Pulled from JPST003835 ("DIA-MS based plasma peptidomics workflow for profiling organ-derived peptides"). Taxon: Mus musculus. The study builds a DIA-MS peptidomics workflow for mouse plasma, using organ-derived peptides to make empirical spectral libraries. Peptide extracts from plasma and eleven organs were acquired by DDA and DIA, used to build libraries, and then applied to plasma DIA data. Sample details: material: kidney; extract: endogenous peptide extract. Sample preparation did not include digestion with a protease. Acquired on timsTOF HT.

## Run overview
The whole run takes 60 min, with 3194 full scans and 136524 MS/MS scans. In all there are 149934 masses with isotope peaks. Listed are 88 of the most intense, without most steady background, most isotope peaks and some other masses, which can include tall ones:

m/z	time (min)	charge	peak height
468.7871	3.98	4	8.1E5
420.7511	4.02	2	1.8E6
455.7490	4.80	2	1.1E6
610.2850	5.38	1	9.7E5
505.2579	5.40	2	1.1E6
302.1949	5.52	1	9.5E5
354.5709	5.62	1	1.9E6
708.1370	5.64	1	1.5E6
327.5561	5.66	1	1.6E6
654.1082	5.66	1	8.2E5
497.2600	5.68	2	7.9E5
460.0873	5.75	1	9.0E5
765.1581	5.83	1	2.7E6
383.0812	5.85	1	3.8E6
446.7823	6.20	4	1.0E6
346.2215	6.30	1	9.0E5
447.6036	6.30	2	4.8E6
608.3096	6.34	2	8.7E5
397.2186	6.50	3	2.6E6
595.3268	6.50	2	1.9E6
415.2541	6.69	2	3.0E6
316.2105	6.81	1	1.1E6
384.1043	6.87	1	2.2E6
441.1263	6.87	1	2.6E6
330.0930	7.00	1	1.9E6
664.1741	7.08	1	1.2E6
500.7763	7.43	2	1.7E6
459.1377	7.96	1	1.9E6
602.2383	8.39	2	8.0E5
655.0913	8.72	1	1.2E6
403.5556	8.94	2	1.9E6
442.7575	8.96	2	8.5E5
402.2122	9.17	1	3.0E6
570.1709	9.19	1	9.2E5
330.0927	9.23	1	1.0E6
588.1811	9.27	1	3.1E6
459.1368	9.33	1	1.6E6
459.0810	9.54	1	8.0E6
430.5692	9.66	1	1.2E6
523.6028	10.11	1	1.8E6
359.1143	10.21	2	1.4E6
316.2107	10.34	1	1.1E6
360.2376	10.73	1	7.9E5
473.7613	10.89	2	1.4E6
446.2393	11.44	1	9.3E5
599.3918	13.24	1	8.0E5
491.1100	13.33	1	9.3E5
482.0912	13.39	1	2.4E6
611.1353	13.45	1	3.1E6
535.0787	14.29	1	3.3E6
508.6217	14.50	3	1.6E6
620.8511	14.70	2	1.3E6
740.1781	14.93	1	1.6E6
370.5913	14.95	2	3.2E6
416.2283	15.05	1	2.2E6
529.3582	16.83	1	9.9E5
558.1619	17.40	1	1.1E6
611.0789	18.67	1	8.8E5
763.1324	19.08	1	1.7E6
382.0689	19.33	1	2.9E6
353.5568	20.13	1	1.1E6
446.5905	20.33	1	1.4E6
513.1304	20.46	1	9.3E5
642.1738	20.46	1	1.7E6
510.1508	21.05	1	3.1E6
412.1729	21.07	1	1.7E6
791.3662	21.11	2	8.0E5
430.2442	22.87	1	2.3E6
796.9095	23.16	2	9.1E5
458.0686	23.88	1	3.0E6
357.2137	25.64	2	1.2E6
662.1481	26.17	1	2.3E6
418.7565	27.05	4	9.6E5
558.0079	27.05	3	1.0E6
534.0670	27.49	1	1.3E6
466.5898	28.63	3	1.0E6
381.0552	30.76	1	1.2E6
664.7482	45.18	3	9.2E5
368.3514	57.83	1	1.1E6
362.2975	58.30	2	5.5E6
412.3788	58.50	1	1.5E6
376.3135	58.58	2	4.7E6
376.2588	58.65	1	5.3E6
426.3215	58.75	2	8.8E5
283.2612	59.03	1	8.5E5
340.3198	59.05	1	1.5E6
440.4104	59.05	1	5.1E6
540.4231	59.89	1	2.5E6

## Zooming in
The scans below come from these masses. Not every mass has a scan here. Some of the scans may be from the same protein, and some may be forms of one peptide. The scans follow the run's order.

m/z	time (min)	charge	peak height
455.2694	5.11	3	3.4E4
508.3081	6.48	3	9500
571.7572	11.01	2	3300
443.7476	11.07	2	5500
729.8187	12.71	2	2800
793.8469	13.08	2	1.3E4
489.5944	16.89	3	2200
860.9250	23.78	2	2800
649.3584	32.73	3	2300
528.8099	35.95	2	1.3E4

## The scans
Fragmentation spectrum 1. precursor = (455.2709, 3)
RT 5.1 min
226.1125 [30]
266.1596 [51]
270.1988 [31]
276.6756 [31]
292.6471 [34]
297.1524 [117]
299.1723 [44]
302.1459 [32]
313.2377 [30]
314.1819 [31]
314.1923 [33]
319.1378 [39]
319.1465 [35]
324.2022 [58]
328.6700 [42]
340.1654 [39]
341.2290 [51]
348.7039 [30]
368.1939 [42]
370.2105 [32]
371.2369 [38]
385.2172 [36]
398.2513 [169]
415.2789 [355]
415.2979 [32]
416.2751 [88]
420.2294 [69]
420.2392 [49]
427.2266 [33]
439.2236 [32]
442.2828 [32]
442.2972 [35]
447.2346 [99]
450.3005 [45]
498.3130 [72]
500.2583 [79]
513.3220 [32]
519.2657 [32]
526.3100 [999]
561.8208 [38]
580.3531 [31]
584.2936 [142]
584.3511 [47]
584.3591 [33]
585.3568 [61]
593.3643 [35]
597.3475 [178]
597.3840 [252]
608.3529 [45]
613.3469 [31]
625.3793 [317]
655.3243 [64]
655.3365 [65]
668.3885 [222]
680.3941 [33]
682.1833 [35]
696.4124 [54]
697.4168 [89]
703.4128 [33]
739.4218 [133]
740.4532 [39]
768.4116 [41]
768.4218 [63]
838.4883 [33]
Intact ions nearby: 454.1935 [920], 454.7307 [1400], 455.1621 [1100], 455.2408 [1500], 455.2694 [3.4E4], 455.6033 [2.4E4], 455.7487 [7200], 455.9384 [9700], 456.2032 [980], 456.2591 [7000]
Candidates:
- RIAGQVAAANKKH: near certain, 99%
Source protein: Small ribosomal subunit protein eS19 (Rps19, Q9CZX8)
Ion assignments: 266.1596 y_2-H2O | 299.1723 QVA internal | 313.2377 a_3 | 314.1819 ANK internal | 324.2022 b_3-NH3 | 341.2290 b_3 | 370.2105 y_7(2+) | 385.2172 AANK internal | 398.2513 b_4 | 498.3130 a_5 | 526.3100 b_5 | 597.3475 y_5 | 597.3840 a_6 | 608.3529 b_6-NH3 | 625.3793 b_6 | 668.3885 y_6 | 696.4124 b_7 | 739.4218 y_7 | 838.4883 b_9

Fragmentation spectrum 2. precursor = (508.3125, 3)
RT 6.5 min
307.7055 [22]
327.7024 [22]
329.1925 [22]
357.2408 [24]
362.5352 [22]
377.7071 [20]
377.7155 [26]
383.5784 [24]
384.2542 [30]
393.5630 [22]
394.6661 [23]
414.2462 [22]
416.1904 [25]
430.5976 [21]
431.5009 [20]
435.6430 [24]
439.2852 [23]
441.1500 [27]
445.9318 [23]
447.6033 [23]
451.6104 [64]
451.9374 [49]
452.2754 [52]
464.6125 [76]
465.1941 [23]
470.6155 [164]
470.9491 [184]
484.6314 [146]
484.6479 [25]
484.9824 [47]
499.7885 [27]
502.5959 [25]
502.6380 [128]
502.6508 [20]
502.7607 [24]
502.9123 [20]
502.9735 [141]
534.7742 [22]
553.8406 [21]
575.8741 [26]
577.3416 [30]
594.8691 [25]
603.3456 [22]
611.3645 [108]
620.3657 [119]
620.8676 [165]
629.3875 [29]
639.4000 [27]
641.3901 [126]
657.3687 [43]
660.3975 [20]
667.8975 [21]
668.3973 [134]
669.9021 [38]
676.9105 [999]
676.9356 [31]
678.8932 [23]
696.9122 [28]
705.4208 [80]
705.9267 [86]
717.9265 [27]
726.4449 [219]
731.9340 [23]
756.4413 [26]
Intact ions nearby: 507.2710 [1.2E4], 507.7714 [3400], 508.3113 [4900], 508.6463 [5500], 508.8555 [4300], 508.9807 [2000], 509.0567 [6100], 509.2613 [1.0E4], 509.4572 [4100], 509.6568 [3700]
Candidates:
- AVAKRLQQPRKDI: very likely, 90%
Source protein: Hexokinase HKDC1 (Hkdc1, Q91W97)
Ion assignments: 384.2542 b_7(2+) | 451.6104 y_11(3+) | 484.6314 y_12(3+) | 502.6380 p-NH3(3+) | 577.3416 y_9(2+) | 641.3901 y_10(2+) | 667.8975 y_11-H2O(2+) | 668.3973 y_11-NH3(2+) | 676.9105 y_11(2+) | 717.9265 y_12-NH3(2+) | 726.4449 y_12(2+) | 756.4413 y_6

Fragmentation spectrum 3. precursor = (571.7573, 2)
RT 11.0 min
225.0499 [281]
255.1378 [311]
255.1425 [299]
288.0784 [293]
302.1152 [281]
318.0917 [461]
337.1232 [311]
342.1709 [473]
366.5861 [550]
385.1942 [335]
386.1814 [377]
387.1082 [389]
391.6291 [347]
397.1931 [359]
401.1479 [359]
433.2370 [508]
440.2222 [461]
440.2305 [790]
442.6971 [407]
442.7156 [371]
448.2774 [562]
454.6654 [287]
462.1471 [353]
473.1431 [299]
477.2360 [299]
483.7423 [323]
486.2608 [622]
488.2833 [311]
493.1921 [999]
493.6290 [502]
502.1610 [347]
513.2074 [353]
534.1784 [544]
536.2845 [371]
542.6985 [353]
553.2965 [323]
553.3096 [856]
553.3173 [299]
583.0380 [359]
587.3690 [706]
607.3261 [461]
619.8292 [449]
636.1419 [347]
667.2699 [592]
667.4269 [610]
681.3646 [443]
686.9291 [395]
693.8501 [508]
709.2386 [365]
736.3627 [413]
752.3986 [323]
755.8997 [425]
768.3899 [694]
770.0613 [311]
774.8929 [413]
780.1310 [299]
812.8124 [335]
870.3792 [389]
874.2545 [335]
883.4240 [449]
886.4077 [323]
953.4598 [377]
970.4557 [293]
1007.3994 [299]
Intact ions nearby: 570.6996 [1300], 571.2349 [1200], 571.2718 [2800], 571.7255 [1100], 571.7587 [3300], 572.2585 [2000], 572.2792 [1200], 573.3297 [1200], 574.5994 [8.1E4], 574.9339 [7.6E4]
Candidates:
- GDSDSGALGQHV: near certain, 99%
Source protein: Septin-2 (Septin2, P42208)
Ion assignments: 255.1425 y_2 | 440.2222 y_4 | 462.1471 b_5 | 536.2845 y_5-NH3 | 553.3096 y_5 | 607.3261 y_6-NH3 | 681.3646 y_7 | 768.3899 y_8 | 883.4240 y_9 | 970.4557 y_10 | 1007.3994 b_11-H2O

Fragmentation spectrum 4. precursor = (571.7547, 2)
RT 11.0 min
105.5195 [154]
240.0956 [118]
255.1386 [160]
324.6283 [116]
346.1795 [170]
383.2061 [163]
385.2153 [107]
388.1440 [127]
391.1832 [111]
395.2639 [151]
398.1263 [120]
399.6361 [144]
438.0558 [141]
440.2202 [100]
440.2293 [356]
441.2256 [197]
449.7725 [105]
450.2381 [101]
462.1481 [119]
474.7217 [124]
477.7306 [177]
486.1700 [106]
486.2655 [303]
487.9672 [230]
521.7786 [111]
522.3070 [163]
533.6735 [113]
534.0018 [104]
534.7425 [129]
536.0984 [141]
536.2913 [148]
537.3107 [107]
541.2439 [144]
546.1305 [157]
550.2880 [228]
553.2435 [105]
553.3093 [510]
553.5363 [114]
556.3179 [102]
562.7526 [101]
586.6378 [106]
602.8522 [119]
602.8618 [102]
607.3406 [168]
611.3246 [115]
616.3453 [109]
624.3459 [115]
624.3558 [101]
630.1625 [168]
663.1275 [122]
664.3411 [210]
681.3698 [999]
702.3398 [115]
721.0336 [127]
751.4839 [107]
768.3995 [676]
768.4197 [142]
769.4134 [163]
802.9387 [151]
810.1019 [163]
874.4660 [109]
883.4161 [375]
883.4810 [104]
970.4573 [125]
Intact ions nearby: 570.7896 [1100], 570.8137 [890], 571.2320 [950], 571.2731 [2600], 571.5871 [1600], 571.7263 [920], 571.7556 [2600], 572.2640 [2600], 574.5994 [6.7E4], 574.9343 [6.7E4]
Same precursor as scan 3 and at about the same time. The peaks in common include that scan's b_5, y_4, y_5, y_7, y_8, y_9 and y_10.
Candidates:
- GDSDSGALGQHV: near certain, 99%
Source protein: Septin-2 (Septin2, P42208)
Ion assignments: 383.2061 y_3 | 440.2293 y_4 | 462.1481 b_5 | 534.7425 y_11-NH3(2+) | 536.2913 y_5-NH3 | 553.3093 y_5 | 562.7526 p-H2O(2+) | 624.3459 y_6 | 664.3411 y_7-NH3 | 681.3698 y_7 | 768.3995 y_8 | 883.4161 y_9 | 970.4573 y_10

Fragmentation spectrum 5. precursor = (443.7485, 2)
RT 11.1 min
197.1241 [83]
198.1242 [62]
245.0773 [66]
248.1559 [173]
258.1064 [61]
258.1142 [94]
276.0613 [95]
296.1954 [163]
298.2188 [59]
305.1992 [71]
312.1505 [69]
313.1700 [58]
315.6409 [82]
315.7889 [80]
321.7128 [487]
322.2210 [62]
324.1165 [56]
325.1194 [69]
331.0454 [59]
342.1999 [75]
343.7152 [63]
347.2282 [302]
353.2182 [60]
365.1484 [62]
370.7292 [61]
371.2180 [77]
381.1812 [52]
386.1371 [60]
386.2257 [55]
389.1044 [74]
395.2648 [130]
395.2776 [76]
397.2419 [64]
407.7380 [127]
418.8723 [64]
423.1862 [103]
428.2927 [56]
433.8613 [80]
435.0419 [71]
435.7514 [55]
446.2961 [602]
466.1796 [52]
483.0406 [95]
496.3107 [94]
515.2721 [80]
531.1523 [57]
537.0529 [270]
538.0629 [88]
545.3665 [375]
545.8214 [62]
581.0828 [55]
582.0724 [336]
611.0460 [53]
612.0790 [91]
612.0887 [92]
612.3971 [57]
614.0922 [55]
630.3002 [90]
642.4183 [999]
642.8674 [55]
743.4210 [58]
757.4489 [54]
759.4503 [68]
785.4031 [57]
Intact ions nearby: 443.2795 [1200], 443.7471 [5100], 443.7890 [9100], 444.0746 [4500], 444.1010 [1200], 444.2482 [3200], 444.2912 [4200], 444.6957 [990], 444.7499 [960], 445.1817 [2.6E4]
Candidates:
- EDPVVVTK: near certain, 99%
Source protein: Junction plakoglobin (Jup, Q02257)
Ion assignments: 245.0773 b_2 | 296.1954 PVV internal | 321.7128 y_6(2+) | 324.1165 b_3-H2O | 347.2282 y_3 | 395.2648 PVVV internal | 423.1862 b_4-H2O | 428.2927 y_4-H2O | 446.2961 y_4 | 496.3107 PVVVT internal | 545.3665 y_5 | 642.4183 y_6 | 757.4489 y_7

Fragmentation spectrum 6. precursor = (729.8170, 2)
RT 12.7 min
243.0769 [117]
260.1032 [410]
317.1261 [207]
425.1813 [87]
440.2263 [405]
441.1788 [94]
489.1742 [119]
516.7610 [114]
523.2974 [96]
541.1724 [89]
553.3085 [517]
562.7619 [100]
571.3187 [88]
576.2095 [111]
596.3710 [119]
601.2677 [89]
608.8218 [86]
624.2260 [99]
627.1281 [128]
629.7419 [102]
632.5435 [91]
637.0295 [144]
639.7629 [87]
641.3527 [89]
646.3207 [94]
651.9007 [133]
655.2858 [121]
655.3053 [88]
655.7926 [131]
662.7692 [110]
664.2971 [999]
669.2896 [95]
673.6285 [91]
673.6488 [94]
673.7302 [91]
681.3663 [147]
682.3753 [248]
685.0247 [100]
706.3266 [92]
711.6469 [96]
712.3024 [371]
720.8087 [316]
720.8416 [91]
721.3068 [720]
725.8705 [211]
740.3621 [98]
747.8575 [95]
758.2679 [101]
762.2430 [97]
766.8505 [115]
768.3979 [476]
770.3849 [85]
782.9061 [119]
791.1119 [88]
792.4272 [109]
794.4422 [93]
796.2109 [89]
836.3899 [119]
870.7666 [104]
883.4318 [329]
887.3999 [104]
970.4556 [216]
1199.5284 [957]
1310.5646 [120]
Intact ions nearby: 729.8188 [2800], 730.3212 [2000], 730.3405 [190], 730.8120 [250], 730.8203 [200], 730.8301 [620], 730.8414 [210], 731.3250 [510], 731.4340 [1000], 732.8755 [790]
Against scan 3, the neutral mass is about 316.12 Da heavier. The peaks in common include that scan's y_4, y_5, y_7, y_8, y_9 and y_10.
Candidates:
- MQGGDSDSGALGQHV: near certain, 99%
Source protein: Septin-2 (Septin2, P42208)
Ion assignments: 243.0769 b_2-NH3 | 260.1032 b_2 | 317.1261 b_3 | 440.2263 y_4 | 489.1742 b_5 | 553.3085 y_5 | 576.2095 b_6 | 655.2858 y_14-H2O(2+) | 655.7926 y_14-H2O(2+) M+1 | 662.7692 b_14-NH3(2+) | 664.2971 y_14(2+) | 681.3663 y_7 | 720.8087 p-H2O(2+) | 721.3068 p-NH3(2+) | 768.3979 y_8 | 883.4318 y_9 | 970.4556 y_10 | 1199.5284 y_13 | 1310.5646 y_14-NH3

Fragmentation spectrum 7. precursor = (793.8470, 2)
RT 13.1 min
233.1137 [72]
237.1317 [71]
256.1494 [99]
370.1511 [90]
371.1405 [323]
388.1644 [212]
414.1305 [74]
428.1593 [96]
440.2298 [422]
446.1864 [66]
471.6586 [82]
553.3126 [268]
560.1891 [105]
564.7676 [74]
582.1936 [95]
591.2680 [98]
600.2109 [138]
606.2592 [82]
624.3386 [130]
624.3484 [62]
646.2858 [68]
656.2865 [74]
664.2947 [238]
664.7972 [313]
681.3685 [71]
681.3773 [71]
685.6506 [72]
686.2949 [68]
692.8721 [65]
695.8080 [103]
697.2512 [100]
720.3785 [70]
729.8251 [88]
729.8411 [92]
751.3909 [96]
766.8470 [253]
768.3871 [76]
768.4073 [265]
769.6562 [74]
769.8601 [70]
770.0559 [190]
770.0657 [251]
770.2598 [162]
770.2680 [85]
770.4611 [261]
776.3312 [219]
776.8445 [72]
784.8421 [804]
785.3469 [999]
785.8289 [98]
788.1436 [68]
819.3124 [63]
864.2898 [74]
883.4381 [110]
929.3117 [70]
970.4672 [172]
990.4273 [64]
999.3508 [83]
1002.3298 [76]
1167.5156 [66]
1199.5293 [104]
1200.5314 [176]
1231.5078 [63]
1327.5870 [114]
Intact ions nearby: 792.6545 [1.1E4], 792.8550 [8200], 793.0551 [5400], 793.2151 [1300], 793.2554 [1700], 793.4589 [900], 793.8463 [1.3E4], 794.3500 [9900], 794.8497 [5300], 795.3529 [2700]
Compared with scan 6, this peptide measures about 128.06 Da heavier. Recurring here: scan 6's y_4, y_5, y_7, y_8, y_9, y_10, y_13 and y_14(2+). Moved by the same mass: that scan's b_2 to 388.1644 (b_3 here).
Candidates:
- QMQGGDSDSGALGQHV: near certain, 99%
Source protein: Septin-2 (Septin2, P42208)
Ion assignments: 370.1511 b_3-H2O | 371.1405 b_3-NH3 | 388.1644 b_3 | 428.1593 b_4-NH3 | 440.2298 y_4 | 553.3126 y_5 | 591.2680 y_13-H2O(2+) | 600.2109 b_6-NH3 | 624.3484 y_6 | 664.2947 y_14(2+) | 664.7972 y_14(2+) M+1 | 681.3685 y_7 | 729.8251 y_15(2+) | 768.4073 y_8 | 784.8421 p-H2O(2+) | 785.3469 p-NH3(2+) | 883.4381 y_9 | 970.4672 y_10 | 1199.5293 y_13 | 1327.5870 y_14

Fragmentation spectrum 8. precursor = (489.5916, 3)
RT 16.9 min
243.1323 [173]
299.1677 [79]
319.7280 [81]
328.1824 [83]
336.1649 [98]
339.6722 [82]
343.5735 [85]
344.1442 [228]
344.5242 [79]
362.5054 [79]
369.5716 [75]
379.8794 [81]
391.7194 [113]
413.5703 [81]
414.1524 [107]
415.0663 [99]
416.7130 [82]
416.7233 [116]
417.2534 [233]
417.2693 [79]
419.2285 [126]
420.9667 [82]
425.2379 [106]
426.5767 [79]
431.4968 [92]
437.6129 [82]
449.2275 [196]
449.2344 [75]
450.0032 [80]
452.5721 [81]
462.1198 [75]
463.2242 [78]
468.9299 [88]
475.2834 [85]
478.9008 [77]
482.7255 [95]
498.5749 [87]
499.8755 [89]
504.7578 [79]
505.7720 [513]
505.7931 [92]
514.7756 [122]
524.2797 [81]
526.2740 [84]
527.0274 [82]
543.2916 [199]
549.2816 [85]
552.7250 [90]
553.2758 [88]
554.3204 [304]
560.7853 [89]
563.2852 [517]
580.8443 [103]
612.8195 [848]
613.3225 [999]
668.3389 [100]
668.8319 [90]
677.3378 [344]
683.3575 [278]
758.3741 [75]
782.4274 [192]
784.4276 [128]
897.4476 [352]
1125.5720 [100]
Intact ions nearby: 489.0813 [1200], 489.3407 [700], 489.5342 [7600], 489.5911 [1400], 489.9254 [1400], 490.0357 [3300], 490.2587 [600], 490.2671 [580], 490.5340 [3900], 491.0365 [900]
Candidates:
- IEVDIDVEHGGKR: near certain, 99%
Source protein: Sequestosome-1 (Sqstm1, Q64337)
Ion assignments: 243.1323 b_2 | 344.1442 EVD internal | 391.7194 y_7(2+) | 417.2534 y_4 | 449.2275 y_8(2+) | 505.7720 y_9(2+) | 554.3204 y_5 | 563.2852 y_10(2+) | 612.8195 y_11(2+) | 613.3225 y_11(2+) M+1 | 668.3389 y_12-H2O(2+) | 668.8319 y_12-NH3(2+) | 677.3378 y_12(2+) | 683.3575 y_6 | 782.4274 y_7 | 897.4476 y_8 | 1125.5720 y_10

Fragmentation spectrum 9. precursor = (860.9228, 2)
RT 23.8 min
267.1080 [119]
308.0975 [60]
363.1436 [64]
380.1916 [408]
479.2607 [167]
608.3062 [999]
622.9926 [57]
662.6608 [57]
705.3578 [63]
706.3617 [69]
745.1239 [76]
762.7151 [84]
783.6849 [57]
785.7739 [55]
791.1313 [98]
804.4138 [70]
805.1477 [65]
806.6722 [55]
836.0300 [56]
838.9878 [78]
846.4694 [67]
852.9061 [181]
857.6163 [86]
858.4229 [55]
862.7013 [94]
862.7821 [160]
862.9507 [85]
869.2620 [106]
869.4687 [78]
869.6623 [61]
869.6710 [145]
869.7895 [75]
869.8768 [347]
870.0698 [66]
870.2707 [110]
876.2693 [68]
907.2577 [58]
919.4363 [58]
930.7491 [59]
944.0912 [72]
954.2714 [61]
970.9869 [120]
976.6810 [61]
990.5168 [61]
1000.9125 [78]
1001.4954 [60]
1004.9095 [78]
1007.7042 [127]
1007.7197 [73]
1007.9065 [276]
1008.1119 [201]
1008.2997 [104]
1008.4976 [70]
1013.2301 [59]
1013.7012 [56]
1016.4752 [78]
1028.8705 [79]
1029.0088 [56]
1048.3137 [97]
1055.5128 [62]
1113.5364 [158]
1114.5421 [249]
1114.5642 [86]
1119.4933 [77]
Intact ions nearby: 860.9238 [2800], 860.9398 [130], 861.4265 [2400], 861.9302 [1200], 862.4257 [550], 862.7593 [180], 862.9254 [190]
Candidates:
- (ac)-SHLVEPPPPLHNNNN: very likely, 90%
Source protein: BCL2/adenovirus E1B 19 kDa protein-interacting protein 3-like (Bnip3l, Q9Z2F7)
Ion assignments: 267.1080 b_2 | 380.1916 b_3 | 479.2607 b_4 | 608.3062 b_5 | 705.3578 b_6 | 919.4363 y_8 | 1016.4752 y_9 | 1113.5364 y_10

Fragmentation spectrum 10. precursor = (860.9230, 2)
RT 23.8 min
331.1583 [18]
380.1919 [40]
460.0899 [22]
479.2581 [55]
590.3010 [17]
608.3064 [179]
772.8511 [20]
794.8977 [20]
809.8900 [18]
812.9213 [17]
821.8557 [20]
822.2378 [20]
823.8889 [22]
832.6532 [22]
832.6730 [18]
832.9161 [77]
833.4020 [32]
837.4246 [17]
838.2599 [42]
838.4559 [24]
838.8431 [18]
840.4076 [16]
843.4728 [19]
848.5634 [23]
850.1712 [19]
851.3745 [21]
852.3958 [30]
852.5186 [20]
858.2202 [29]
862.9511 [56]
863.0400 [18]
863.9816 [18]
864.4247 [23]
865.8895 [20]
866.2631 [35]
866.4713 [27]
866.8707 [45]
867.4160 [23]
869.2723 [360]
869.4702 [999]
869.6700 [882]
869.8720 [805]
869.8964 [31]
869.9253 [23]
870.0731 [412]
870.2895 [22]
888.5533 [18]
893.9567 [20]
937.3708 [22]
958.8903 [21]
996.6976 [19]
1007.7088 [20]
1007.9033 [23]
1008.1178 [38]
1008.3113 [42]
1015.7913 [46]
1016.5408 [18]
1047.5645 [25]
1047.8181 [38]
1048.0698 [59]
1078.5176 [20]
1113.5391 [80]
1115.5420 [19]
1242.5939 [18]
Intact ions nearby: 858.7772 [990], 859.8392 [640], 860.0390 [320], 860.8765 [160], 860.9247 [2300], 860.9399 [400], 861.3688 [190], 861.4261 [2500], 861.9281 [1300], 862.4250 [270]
The same precursor as scan 9 and at about the same time. Shared peaks include that scan's b_3, b_4, b_5 and y_10.
Candidates:
- (ac)-SHLVEPPPPLHNNNN: very likely, 90%
Source protein: BCL2/adenovirus E1B 19 kDa protein-interacting protein 3-like (Bnip3l, Q9Z2F7)
Ion assignments: 380.1919 b_3 | 479.2581 b_4 | 590.3010 b_5-H2O | 608.3064 b_5 | 794.8977 b_14(2+) | 852.3958 p-NH3(2+) | 1113.5391 y_10 | 1242.5939 y_11

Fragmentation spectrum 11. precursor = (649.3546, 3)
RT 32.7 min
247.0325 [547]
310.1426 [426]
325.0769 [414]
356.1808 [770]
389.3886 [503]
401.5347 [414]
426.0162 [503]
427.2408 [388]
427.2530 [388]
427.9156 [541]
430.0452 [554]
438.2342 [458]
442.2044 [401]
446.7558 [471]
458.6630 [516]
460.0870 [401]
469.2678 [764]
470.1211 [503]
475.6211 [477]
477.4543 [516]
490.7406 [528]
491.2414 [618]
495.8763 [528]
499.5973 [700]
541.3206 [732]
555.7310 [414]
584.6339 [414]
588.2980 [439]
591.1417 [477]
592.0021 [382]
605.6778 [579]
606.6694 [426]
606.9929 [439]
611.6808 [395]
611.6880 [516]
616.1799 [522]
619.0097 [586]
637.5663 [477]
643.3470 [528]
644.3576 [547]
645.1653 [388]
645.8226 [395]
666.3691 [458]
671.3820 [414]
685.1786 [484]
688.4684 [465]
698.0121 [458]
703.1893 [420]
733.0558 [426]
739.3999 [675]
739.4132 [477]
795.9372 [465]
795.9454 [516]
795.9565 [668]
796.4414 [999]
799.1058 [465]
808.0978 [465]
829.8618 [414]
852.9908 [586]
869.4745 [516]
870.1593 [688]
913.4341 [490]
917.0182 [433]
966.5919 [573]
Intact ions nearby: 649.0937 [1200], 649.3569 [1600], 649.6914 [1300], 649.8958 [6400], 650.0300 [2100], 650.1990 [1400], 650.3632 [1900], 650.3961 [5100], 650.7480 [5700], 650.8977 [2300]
Candidates:
- (ac)-AELIQKKLQGEVEKYQ: very likely, 90%
Source protein: Prefoldin subunit 6 (Pfdn6, Q03958)
Ion assignments: 310.1426 y_2 | 356.1808 b_3 | 427.2530 b_7(2+) | 438.2342 y_3 | 469.2678 b_4 | 490.7406 y_8(2+) | 491.2414 y_8(2+) M+1 | 643.3470 p-H2O(3+) | 666.3691 y_11-H2O(2+) | 739.3999 y_12(2+) | 795.9454 y_13(2+) | 917.0182 y_15(2+) | 966.5919 b_8

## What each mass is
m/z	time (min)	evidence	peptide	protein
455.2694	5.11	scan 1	RIAGQVAAANKKH	Rps19
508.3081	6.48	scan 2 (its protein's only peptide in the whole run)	AVAKRLQQPRKDI	Hkdc1 (rests on one peptide)
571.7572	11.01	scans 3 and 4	GDSDSGALGQHV	Septin2
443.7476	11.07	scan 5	EDPVVVTK	Jup
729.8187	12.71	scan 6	MQGGDSDSGALGQHV	Septin2
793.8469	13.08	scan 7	QMQGGDSDSGALGQHV	Septin2
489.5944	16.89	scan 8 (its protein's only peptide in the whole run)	IEVDIDVEHGGKR	Sqstm1 (rests on one peptide)
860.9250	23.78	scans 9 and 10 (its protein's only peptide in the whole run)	(ac)-SHLVEPPPPLHNNNN	Bnip3l (rests on one peptide)
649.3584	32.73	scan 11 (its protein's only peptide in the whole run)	(ac)-AELIQKKLQGEVEKYQ	Pfdn6 (rests on one peptide)
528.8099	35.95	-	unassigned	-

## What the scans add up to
- Scans 3, 4, 6 and 7: 3 peptides of Septin-2 (Septin2, P42208). These scans cover residues 346-361 of its 361 residues.